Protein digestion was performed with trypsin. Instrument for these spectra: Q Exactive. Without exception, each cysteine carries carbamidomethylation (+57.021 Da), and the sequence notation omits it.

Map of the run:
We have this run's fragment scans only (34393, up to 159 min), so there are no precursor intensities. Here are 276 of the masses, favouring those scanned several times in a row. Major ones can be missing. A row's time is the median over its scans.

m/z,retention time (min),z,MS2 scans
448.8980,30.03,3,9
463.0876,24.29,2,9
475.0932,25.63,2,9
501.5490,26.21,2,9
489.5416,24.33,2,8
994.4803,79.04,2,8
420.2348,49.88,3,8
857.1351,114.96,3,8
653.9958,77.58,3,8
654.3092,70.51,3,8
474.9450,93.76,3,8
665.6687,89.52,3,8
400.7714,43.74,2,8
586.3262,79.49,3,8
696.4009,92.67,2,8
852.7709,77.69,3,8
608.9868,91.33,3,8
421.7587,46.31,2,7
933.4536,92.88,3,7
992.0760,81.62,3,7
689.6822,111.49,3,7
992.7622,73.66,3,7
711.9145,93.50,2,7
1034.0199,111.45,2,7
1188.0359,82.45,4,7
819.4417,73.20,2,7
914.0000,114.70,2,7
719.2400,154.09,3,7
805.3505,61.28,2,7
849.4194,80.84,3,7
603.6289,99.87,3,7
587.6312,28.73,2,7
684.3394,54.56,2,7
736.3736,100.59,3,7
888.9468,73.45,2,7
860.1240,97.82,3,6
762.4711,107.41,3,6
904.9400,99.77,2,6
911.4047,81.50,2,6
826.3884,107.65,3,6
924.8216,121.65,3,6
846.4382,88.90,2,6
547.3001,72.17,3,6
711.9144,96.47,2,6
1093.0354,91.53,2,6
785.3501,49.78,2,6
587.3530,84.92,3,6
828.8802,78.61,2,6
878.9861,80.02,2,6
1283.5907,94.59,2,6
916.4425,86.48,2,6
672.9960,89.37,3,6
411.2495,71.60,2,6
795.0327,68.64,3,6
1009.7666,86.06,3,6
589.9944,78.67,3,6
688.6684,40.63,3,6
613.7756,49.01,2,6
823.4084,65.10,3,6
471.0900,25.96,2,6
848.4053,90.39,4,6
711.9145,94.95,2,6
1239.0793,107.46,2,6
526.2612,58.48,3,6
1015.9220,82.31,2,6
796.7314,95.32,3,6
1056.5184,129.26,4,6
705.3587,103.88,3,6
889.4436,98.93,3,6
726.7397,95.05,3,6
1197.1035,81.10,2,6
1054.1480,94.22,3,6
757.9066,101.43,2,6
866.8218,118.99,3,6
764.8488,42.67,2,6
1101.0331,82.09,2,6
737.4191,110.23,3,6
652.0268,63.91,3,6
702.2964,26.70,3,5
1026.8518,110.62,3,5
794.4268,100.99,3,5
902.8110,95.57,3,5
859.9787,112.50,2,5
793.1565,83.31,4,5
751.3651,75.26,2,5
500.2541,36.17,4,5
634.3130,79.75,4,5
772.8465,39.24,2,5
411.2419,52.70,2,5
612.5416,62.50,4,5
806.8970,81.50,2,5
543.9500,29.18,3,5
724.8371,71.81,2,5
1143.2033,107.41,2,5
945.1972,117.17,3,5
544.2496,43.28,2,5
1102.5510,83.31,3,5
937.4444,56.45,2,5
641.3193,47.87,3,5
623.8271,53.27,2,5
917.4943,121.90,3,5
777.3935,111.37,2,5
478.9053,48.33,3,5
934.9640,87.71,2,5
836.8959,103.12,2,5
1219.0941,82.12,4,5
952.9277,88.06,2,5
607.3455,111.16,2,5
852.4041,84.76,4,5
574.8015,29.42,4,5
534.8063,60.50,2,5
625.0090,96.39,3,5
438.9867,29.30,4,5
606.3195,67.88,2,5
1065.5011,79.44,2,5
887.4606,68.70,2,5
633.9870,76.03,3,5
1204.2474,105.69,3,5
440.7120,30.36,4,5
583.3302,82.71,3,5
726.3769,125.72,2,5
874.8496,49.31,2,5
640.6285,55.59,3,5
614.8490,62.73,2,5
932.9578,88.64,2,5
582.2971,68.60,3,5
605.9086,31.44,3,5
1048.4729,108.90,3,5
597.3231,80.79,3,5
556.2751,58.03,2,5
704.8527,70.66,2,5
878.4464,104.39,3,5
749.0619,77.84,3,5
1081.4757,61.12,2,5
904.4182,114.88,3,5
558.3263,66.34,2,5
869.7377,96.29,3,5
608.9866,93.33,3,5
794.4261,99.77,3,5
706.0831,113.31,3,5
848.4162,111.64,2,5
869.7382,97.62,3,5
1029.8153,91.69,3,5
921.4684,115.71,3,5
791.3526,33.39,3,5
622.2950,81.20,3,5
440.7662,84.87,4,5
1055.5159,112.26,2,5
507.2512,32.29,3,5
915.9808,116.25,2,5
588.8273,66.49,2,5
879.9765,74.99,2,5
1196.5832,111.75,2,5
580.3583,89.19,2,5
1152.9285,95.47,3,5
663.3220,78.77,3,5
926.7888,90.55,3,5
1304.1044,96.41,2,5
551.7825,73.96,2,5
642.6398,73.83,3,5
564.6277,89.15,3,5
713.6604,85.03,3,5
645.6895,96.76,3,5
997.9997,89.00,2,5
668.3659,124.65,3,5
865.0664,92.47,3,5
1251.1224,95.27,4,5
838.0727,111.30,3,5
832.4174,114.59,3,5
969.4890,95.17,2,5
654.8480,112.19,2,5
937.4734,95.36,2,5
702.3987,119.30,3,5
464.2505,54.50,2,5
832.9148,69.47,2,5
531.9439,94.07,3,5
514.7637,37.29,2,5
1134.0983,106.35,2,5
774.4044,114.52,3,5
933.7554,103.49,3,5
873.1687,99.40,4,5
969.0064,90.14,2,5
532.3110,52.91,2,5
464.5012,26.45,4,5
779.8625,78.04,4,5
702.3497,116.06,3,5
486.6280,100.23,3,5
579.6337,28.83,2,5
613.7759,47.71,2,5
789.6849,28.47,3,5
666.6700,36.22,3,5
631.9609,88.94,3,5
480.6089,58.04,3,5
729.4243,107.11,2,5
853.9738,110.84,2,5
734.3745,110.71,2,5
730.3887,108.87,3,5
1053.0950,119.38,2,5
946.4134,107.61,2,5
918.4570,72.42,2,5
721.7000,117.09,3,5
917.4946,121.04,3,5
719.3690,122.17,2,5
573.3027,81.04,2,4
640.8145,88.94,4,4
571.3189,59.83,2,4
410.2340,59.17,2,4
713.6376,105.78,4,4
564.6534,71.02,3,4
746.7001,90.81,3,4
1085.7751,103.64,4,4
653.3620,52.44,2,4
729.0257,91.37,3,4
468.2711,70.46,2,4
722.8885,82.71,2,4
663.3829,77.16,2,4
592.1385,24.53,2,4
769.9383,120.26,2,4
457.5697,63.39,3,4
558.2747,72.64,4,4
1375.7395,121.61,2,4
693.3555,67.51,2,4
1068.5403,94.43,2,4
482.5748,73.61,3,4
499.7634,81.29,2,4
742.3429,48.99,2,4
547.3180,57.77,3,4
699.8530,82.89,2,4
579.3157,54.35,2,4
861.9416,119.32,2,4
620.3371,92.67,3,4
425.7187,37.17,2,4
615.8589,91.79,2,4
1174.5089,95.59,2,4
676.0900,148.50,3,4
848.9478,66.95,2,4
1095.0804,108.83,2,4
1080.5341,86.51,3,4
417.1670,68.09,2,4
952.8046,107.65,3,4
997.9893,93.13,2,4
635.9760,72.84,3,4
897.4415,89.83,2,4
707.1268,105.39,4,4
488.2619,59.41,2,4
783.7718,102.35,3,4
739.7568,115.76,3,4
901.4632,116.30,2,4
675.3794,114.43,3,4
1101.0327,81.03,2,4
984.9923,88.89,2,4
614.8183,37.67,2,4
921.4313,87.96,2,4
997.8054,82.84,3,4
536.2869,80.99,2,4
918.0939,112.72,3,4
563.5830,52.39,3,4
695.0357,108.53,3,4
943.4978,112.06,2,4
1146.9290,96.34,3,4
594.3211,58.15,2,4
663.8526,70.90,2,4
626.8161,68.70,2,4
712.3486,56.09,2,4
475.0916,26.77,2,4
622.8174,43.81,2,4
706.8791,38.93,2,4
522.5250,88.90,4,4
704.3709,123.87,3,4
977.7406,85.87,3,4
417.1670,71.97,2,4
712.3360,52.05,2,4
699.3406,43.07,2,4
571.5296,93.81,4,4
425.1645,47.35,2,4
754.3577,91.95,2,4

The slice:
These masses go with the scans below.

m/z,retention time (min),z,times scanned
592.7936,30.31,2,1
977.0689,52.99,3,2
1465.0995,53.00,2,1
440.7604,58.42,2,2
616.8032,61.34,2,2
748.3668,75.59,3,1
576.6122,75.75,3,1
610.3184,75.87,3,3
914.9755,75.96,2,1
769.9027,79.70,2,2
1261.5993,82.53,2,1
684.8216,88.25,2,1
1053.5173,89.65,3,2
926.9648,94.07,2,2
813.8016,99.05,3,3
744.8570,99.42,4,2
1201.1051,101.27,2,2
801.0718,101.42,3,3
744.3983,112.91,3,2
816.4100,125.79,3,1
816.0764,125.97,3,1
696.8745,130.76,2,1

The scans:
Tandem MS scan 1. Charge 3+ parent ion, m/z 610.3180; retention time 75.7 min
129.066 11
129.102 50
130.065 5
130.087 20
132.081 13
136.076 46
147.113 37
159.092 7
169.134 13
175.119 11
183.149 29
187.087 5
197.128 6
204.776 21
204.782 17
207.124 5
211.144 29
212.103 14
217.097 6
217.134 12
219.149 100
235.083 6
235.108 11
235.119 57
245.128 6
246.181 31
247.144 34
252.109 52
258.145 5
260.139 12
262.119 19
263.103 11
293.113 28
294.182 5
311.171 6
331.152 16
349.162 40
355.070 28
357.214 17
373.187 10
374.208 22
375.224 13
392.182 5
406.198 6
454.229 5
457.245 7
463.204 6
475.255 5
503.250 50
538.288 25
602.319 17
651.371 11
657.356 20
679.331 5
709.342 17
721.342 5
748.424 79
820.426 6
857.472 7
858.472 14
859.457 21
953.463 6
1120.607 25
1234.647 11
Peptide call: VFNPHNPFQPLYEVK
Estimated probability: 99%
Fragment matches:
mz,ion
219.149,a2
748.424,y6
235.119,internal PH
252.109,internal HN
129.102,y1-H2O
503.250,internal PLYE
136.076,imm Y
349.162,internal NPH
147.113,y1
247.144,b2
246.181,y2
211.144,internal PL
183.149,internal PL-CO
293.113,internal YE
538.288,y4
1120.607,y9
374.208,internal PLY
859.457,y7-NH3
130.087,y1-NH3
262.119,internal FN
709.342,b6
357.214,y3-H2O
602.319,internal PLYEV
858.472,y7-H2O
212.103,internal NP
375.224,y3
217.134,internal PF-CO
651.371,y5
1234.647,y10
373.187,internal PFQ
406.198,internal LYE
953.463,b8
463.204,internal NPHN
245.128,internal PF
207.124,internal PH-CO
392.182,internal YEV
721.342,internal PHNPFQ

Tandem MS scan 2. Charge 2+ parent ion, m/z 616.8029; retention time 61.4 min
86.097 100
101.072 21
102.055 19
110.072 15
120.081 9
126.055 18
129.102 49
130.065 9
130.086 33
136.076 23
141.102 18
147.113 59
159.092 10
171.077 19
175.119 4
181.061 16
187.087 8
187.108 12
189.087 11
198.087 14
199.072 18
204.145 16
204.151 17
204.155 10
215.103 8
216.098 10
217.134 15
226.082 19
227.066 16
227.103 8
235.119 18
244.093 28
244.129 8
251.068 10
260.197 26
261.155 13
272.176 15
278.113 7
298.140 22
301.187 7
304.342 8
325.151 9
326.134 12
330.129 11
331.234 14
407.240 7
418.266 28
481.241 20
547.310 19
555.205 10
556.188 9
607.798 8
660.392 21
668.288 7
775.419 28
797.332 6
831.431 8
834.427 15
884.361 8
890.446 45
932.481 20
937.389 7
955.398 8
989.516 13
Peptide call: QDVDDLESALK
Estimated probability: 99%
Fragment matches:
mz,ion
86.097,imm L/I
147.113,y1
129.102,y1-H2O
890.446,y8
130.086,y1-NH3
244.093,b2
418.266,y4
775.419,y7
260.197,y2
101.072,a1
660.392,y6
226.082,b2-H2O
547.310,y5
102.055,imm E
227.066,b2-NH3
331.234,y3
989.516,y9
187.108,internal DV-CO
326.134,b3-NH3
330.129,internal DVD
216.098,a2
555.205,b5-H2O
556.188,b5-NH3
325.151,b3-H2O
215.103,internal DV
607.798,precursor-H2O^2+
955.398,b9-H2O
884.361,b8-H2O
668.288,b6-H2O
797.332,b7-H2O

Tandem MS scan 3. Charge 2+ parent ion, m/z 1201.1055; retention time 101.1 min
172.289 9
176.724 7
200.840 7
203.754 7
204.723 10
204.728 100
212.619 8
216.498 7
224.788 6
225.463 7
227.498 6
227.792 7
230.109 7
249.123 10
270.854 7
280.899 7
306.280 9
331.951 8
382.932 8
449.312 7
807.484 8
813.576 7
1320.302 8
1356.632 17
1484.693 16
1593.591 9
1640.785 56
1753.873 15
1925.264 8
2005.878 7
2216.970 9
Peptide call: TFANTLIGVQQQMLEFNQYR
Estimated probability: 90%
Fragment matches:
mz,ion
1640.785,y13
1356.632,y10
1484.693,y11
1753.873,y14
249.123,b2

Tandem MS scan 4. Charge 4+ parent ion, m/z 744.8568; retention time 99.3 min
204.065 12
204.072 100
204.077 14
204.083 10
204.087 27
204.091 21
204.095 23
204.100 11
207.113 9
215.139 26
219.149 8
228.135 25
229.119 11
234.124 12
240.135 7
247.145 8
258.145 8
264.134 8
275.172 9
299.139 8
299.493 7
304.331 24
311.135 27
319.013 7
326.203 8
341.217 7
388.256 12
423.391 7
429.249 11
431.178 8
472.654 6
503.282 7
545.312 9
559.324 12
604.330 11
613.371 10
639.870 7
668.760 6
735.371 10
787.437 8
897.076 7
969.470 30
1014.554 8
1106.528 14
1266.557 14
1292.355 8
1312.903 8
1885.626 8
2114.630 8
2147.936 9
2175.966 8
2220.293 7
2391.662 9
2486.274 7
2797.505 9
Peptide call: ALLNFVEAQAQYYAQCHAYMTDLQK
Estimated probability: 90%
Fragment matches:
mz,ion
969.470,y8
1106.528,y9
1266.557,y10
388.256,y3
559.324,b5
604.330,y5
735.371,y6
275.172,y2
787.437,b7
258.145,y2-NH3
503.282,y4

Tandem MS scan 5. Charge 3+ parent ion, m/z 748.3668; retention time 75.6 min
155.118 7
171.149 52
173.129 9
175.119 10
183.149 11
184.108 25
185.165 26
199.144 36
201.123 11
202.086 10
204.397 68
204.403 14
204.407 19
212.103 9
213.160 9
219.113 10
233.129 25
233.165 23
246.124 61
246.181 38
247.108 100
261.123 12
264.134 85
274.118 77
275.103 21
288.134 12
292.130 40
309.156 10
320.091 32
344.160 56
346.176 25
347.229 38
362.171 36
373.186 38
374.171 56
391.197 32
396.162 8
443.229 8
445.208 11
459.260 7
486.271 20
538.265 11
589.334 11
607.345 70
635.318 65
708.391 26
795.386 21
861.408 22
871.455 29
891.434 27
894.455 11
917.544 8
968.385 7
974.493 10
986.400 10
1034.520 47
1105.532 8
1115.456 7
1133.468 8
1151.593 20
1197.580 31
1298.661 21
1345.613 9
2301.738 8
Peptide call: QYVLFSGNHYYYTPYTVK
Estimated probability: 99%
Fragment matches:
mz,ion
264.134,a2
274.118,b2-H2O
607.345,y5
374.171,b3-NH3
344.160,internal YTP-H2O
1034.520,y8
292.130,b2
347.229,y3
246.181,y2
373.186,b3-H2O
362.171,internal YTP
391.197,b3
1197.580,y9
871.455,y7
891.434,b8-H2O
708.391,y6
185.165,internal VL-CO
233.129,internal PY-CO
861.408,y14-H2O^2+
275.103,b2-NH3
486.271,b4-H2O
261.123,internal PY
589.334,y5-H2O
201.123,internal TV
173.129,internal TV-CO
213.160,internal VL
396.162,internal SGNH

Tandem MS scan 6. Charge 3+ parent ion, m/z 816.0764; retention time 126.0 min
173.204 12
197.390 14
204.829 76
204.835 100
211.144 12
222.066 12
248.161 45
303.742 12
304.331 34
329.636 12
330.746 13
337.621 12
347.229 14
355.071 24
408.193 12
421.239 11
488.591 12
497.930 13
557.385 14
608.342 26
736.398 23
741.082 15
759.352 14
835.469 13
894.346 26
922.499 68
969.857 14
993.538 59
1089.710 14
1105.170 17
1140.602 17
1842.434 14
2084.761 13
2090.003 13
Peptide call: EMWNTYSPIALFASVQNFVTK
Estimated probability: 90%
Fragment matches:
mz,ion
922.499,y8
993.538,y9
248.161,y2
608.342,y5
894.346,b7-H2O
736.398,y6
1140.602,y10
347.229,y3
835.469,y7

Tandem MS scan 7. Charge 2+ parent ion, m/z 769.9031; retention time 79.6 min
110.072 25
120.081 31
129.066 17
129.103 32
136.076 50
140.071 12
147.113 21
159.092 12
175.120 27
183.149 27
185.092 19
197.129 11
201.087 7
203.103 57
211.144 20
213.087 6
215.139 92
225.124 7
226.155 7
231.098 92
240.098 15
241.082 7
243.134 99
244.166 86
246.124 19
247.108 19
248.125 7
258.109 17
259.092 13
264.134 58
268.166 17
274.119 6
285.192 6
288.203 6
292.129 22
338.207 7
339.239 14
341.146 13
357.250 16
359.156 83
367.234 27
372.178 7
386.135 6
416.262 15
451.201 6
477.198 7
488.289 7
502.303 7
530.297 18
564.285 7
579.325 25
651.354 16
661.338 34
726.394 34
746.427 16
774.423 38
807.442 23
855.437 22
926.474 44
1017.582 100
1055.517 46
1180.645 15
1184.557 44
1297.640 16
Peptide call: TEQYPIGVYMLPK
Estimated probability: 99%
Fragment matches:
mz,ion
1017.582,y9
231.098,b2
244.166,y2
359.156,b3
203.103,a2
136.076,imm Y
661.338,internal PIGVYM
129.103,y1-H2O
367.234,internal PIGV
807.442,y7
147.113,y1
530.297,internal PIGVY
268.166,internal PIG
357.250,y3
651.354,y5
1180.645,y10
339.239,y3-H2O
341.146,b3-H2O
226.155,y2-H2O
488.289,y4
451.201,internal GVYM
213.087,b2-H2O

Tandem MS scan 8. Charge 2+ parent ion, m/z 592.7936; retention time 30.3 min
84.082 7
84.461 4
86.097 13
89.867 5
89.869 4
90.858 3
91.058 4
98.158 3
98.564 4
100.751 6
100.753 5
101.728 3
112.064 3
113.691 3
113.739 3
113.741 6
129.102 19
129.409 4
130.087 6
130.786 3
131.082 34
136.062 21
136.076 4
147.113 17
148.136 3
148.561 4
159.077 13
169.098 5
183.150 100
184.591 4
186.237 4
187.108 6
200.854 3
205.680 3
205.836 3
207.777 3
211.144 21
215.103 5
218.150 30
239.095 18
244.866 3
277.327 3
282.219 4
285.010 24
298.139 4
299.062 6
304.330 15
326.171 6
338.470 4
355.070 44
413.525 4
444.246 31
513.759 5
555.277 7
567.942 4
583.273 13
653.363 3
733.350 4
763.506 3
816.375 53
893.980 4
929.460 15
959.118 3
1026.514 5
Peptide call: SAPIDEQPEAK
Estimated probability: 99%
Fragment matches:
mz,ion
816.375,y7
131.082,a2
444.246,y4
218.150,y2
129.102,y1-H2O
147.113,y1
929.460,y8
86.097,imm L/I
159.077,b2
583.273,internal PIDEQ
84.082,imm K-NH3
555.277,y5-NH3
326.171,internal PID
130.087,y1-NH3
1026.514,y9
513.759,y9^2+
298.139,internal PEA

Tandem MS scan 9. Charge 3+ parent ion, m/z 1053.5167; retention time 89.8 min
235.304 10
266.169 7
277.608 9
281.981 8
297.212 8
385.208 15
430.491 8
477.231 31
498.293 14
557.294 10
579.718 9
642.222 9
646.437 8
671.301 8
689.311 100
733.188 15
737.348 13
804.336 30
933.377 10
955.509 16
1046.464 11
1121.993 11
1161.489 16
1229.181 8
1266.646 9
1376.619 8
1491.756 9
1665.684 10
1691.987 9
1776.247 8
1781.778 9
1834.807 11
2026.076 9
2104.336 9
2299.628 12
Peptide call: AVVDLSQLEIEKPTEMTLDLEDPDGGSEK
Estimated probability: 90%
Fragment matches:
mz,ion
689.311,y7
477.231,y5
804.336,y8
955.509,b9
1161.489,y11
385.208,b4
498.293,b5
1046.464,y10
933.377,y9
671.301,y7-H2O

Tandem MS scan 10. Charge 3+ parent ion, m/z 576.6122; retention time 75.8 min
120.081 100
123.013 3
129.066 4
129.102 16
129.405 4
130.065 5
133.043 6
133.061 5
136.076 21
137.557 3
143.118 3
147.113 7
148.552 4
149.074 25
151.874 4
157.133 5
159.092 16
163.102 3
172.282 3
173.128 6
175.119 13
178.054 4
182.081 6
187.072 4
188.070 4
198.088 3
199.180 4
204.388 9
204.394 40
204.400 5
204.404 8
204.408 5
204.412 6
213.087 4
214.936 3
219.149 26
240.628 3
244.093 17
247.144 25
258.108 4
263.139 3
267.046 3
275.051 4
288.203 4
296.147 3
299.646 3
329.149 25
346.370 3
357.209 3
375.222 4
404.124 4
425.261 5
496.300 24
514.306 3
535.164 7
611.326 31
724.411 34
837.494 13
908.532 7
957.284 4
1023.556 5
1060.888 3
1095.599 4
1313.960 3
Peptide call: MCDQVADAILDAHLR
Estimated probability: 99%
Fragment matches:
mz,ion
724.411,y6
611.326,y5
496.300,y4
175.119,y1
837.494,y7
908.532,y8
535.164,b4
133.043,imm C(cam)
1023.556,y9
425.261,y3
258.108,internal ADA
404.124,internal CDQ
288.203,y2

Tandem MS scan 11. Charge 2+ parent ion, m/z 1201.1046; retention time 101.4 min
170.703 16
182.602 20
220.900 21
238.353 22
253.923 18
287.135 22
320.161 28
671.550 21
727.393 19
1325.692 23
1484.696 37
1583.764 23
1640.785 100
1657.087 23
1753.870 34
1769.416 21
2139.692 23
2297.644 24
The same precursor as scan 3 and at about the same time. Recurring here: that scan's y11, y13 and y14.
Peptide call: TFANTLIGVQQQMLEFNQYR
Estimated probability: 90%
Fragment matches:
mz,ion
1640.785,y13
1484.696,y11
1753.870,y14
320.161,b3
1583.764,y12
287.135,internal ANT

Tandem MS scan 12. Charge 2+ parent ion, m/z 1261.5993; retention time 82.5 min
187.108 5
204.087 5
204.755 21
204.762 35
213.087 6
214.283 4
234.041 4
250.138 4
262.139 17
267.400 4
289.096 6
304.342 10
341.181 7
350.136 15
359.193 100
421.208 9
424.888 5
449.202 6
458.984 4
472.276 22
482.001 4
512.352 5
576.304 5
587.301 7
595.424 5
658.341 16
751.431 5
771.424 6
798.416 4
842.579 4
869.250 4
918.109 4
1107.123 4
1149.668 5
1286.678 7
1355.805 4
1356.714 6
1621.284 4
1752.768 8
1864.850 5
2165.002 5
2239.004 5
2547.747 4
Peptide call: FSDVQCQTAEATHYLIADIPDK
Estimated probability: 90%
Fragment matches:
mz,ion
359.193,y3
472.276,y4
262.139,y2
658.341,y6
350.136,b3
421.208,a4
587.301,y5
341.181,y3-H2O
289.096,internal QC
213.087,internal PD
771.424,y7
1356.714,y12
449.202,b4
1864.850,b16

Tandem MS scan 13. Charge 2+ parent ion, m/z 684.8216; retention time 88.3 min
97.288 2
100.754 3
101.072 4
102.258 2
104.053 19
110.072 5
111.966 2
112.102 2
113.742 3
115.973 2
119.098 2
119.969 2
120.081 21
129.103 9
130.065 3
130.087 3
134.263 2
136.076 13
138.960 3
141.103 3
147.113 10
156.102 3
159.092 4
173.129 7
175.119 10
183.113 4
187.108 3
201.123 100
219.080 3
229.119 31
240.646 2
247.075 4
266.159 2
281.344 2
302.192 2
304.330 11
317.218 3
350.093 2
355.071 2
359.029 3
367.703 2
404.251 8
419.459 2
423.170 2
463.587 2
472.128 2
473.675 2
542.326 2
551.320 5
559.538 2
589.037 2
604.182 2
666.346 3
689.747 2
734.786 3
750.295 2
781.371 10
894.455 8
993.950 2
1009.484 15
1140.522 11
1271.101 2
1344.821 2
Peptide call: DIMDLDDFSGLK
Estimated probability: 99%
Fragment matches:
mz,ion
201.123,a2
229.119,b2
120.081,imm F
104.053,imm M
1009.484,y9
1140.522,y10
147.113,y1
781.371,y7
129.103,y1-H2O
894.455,y8
404.251,y4
551.320,y5
247.075,internal MD
317.218,y3
666.346,y6
219.080,internal MD-CO
130.087,y1-NH3

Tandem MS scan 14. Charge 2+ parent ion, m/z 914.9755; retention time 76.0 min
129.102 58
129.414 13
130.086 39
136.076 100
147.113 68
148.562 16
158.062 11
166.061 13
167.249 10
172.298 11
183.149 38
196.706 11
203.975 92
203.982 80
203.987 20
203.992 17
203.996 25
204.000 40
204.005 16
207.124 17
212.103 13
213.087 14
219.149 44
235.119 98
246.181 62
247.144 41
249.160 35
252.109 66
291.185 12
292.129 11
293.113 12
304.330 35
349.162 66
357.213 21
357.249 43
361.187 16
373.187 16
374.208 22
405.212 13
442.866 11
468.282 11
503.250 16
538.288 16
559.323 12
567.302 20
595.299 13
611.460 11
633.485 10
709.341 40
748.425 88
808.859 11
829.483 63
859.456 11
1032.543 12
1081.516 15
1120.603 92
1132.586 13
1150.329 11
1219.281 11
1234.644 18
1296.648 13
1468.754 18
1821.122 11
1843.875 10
The same neutral mass as scan 1, at another charge and at about the same time. Recurring here: that scan's b2, b6, y1, y2, y4, y6, y9 and y10.
Peptide call: VFNPHNPFQPLYEVK
Estimated probability: 99%
Fragment matches:
mz,ion
136.076,imm Y
1120.603,y9
748.425,y6
147.113,y1
349.162,internal NPH
246.181,y2
129.102,y1-H2O
219.149,a2
247.144,b2
709.341,b6
130.086,y1-NH3
374.208,internal PLY
357.213,y3-H2O
567.302,a5
1234.644,y10
1468.754,y12
538.288,y4
503.250,internal PLYE
361.187,b3
373.187,internal PFQ
1081.516,b9
595.299,b5
859.456,y7-NH3

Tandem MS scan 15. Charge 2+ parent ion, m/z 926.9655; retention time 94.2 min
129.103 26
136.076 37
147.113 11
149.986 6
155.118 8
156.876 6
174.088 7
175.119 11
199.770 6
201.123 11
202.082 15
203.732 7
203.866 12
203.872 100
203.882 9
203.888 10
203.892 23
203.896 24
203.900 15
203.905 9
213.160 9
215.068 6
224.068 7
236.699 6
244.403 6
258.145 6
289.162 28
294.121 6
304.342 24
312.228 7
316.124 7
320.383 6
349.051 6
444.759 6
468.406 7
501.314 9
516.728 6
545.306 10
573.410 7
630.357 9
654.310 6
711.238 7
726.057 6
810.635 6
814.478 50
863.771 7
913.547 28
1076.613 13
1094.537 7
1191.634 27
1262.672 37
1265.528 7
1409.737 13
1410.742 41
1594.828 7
Peptide call: NSGGQFADYVALELVGGR
Estimated probability: 99%
Fragment matches:
mz,ion
814.478,y8
136.076,imm Y
1262.672,y12
913.547,y9
289.162,y3
1191.634,y11
202.082,b2
1076.613,y10
1409.737,y13
175.119,y1
630.357,y6
501.314,y5
1594.828,y15
174.088,a2
316.124,b4

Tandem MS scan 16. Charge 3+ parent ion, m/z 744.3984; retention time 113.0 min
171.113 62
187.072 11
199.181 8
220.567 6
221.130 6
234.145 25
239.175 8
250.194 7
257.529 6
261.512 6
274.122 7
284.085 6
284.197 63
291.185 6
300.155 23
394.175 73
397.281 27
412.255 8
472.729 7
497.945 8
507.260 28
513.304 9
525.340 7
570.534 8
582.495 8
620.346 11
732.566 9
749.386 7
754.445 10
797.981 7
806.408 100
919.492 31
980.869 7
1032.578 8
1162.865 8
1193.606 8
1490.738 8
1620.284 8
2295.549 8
Peptide call: AVLIGATGAVGECLLGELLCSK
Estimated probability: 99%
Fragment matches:
mz,ion
806.408,y7
394.175,y3
284.197,b3
171.113,b2
919.492,y8
507.260,y4
397.281,b4
234.145,y2
300.155,internal LGE
187.072,internal GE
620.346,y5
754.445,b9
1032.578,y9
749.386,y6
525.340,b6
274.122,internal CL

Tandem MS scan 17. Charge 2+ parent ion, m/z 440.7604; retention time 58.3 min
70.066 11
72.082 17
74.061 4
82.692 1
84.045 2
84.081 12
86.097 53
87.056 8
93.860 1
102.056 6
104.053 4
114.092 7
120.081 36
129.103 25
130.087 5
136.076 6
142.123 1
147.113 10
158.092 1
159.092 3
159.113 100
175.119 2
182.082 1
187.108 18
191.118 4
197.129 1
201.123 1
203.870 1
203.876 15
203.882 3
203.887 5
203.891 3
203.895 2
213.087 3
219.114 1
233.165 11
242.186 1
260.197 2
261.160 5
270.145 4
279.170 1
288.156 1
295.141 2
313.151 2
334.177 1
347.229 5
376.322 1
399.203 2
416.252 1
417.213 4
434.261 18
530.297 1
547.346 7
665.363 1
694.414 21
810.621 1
Peptide call: SVFISSLK
Estimated probability: 99%
Fragment matches:
mz,ion
159.113,a2
86.097,imm L/I
120.081,imm F
129.103,y1-H2O
694.414,y6
434.261,y4
187.108,b2
72.082,imm V
84.081,imm K-NH3
233.165,internal FI-CO
147.113,y1
547.346,y5
347.229,y3
261.160,internal FI
130.087,y1-NH3
270.145,internal ISS-H2O
260.197,y2
416.252,y4-H2O
242.186,y2-H2O
288.156,internal ISS
201.123,internal IS
334.177,b3

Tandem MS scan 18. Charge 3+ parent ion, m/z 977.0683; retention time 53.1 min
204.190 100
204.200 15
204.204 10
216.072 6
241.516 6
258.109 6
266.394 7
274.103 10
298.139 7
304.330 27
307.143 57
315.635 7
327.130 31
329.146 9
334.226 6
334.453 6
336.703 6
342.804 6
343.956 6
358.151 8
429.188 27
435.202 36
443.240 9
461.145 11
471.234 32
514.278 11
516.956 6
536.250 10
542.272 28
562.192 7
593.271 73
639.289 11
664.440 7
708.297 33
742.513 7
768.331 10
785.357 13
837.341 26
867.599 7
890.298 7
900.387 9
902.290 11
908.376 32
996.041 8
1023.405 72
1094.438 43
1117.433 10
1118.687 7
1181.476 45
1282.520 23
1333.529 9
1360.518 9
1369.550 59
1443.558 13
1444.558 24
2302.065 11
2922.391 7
Peptide call: IGGGWANEDGCQDTVSTSADAEDGTGACK
Estimated probability: 99%
Fragment matches:
mz,ion
593.271,y6
1023.405,y10
1369.550,y14
307.143,y2
1181.476,y12
1094.438,y11
435.202,y4
708.297,y7
471.234,b5
908.376,y9
542.272,b6
429.188,internal GWAN
837.341,y8
1282.520,y13
1443.558,b14-H2O
785.357,b8
461.145,internal DGCQ
639.289,b7-NH3
514.278,a6
274.103,internal SAD
768.331,b8-NH3
536.250,y5
1117.433,b11
900.387,b9
1360.518,b13
443.240,a5
358.151,internal GGGW
258.109,internal ADA

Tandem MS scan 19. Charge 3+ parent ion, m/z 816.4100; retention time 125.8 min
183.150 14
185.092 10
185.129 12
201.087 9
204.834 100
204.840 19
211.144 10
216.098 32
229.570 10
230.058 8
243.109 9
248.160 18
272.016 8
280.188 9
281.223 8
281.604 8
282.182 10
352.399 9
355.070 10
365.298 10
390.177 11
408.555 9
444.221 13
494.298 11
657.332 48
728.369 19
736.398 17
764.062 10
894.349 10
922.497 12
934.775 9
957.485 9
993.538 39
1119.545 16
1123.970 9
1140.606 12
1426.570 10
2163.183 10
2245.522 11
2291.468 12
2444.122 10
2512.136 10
Peptide call: EMWNTYSPIALFASVQNFVTK at M+1
Estimated probability: 90%
Fragment matches:
mz,ion
993.538,y9
248.160,y2
736.398,y6
922.497,y8
1140.606,y10
494.298,y4
894.349,b7-H2O

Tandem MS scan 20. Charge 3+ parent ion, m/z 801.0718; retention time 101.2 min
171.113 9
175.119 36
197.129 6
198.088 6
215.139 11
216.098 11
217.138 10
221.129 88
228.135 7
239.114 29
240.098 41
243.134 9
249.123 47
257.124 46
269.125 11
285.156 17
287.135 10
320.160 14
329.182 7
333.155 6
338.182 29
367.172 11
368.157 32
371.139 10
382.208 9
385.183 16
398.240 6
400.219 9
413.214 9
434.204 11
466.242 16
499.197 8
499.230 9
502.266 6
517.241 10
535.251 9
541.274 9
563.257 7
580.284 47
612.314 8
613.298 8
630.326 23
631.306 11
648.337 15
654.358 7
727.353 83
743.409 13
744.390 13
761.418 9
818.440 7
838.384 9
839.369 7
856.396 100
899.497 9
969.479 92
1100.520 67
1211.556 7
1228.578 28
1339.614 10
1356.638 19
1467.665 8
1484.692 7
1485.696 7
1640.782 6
The same neutral mass as scan 11, at another charge and at about the same time. The peaks in common include scan 11's b3, y11 and y13.
Peptide call: TFANTLIGVQQQMLEFNQYR
Estimated probability: 99%
Fragment matches:
mz,ion
856.396,y6
969.479,y7
221.129,a2
727.353,y5
1100.520,y8
249.123,b2
580.284,y4
257.124,internal QQ
175.119,y1
338.182,y2
1228.578,y9
630.326,b6-H2O
1356.638,y10
285.156,internal GVQ
466.242,y3
385.183,internal QQQ
648.337,b6
320.160,b3
743.409,b7-H2O
744.390,b7-NH3
434.204,b4
216.098,internal NT
215.139,internal TL
269.125,internal ANT-H2O
631.306,b6-NH3
517.241,b5-H2O
287.135,internal ANT
1339.614,y10-NH3
535.251,b5
761.418,b7
838.384,y6-H2O
413.214,internal GVQQ
171.113,internal IG
243.134,internal LE
400.219,internal ANTL
899.497,b9-H2O
1467.665,y11-NH3
563.257,y4-NH3
228.135,internal VQ
1211.556,y9-NH3
818.440,b8
329.182,internal NTL
839.369,y6-NH3
1485.696,y11 iso1
1484.692,y11
398.240,internal IGVQ
1640.782,y13
197.129,internal TL-H2O
198.088,internal NT-H2O
333.155,internal FAN

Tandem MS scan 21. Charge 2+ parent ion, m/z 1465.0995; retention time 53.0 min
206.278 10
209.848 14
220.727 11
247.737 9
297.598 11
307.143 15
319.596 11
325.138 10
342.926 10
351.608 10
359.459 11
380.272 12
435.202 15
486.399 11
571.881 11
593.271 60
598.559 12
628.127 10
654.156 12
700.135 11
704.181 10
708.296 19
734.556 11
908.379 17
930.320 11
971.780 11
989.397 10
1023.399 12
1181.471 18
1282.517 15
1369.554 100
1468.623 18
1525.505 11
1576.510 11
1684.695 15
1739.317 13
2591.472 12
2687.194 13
Same neutral mass as scan 18, in a different charge state and at about the same time. The peaks in common include scan 18's y4, y6, y7, y9, y10, y12, y13 and y14.
Peptide call: IGGGWANEDGCQDTVSTSADAEDGTGACK
Estimated probability: 90%
Fragment matches:
mz,ion
1369.554,y14
593.271,y6
708.296,y7
1181.471,y12
1468.623,y15
908.379,y9
1684.695,y17
435.202,y4
1282.517,y13
307.143,y2
1023.399,y10

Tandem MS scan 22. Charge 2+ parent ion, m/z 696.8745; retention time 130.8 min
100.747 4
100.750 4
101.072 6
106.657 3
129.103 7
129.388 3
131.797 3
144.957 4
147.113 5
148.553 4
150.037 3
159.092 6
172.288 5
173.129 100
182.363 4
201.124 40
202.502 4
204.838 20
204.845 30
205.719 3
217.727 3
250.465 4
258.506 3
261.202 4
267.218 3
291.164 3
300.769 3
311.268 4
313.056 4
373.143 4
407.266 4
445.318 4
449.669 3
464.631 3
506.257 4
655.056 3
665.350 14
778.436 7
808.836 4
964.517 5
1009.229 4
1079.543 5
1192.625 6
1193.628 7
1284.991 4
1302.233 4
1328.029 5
Peptide call: TVLDWIEEFLK
Estimated probability: 99%
Fragment matches:
mz,ion
173.129,a2
201.124,b2
665.350,y5
129.103,y1-H2O
1193.628,y9 iso1
778.436,y6
159.092,imm W
1192.625,y9
1079.543,y8
964.517,y7
147.113,y1
407.266,y3

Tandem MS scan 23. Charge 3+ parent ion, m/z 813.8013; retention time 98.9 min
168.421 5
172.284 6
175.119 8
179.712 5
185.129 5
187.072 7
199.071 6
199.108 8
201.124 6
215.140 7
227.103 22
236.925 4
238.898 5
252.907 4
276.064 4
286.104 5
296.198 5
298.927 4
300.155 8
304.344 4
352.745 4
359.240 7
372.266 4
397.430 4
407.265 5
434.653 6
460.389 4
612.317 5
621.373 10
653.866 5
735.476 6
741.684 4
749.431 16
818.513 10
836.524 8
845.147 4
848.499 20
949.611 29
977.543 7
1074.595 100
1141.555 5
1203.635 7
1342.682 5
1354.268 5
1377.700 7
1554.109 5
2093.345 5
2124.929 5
Peptide call: KLSPPLVTLLSSEPEVQYVALR
Estimated probability: 99%
Fragment matches:
mz,ion
1074.595,y9
949.611,b9
227.103,internal EP
848.499,y7
749.431,y6
818.513,b8-H2O
621.373,y5
836.524,b8
199.108,internal EP-CO
175.119,y1
1377.700,y12
977.543,y8
1203.635,y10
359.240,y3
215.140,internal TL
201.124,internal LS
735.476,b7
407.265,internal PPLV
185.129,internal AL

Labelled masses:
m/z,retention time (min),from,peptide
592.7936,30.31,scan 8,SAPIDEQPEAK
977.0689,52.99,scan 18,IGGGWANEDGCQDTVSTSADAEDGTGACK
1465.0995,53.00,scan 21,IGGGWANEDGCQDTVSTSADAEDGTGACK
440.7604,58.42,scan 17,SVFISSLK
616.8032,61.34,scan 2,QDVDDLESALK
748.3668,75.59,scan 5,QYVLFSGNHYYYTPYTVK
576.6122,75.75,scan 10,MCDQVADAILDAHLR
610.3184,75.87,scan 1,VFNPHNPFQPLYEVK
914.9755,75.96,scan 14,VFNPHNPFQPLYEVK
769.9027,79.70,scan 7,TEQYPIGVYMLPK
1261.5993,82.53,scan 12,FSDVQCQTAEATHYLIADIPDK
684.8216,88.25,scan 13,DIMDLDDFSGLK
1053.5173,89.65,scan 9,AVVDLSQLEIEKPTEMTLDLEDPDGGSEK
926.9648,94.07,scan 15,NSGGQFADYVALELVGGR
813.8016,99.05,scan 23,KLSPPLVTLLSSEPEVQYVALR
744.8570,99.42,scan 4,ALLNFVEAQAQYYAQCHAYMTDLQK
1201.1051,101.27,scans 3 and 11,TFANTLIGVQQQMLEFNQYR
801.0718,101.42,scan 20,TFANTLIGVQQQMLEFNQYR
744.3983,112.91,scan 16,AVLIGATGAVGECLLGELLCSK
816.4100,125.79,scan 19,EMWNTYSPIALFASVQNFVTK at M+1
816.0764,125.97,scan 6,EMWNTYSPIALFASVQNFVTK
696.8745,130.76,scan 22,TVLDWIEEFLK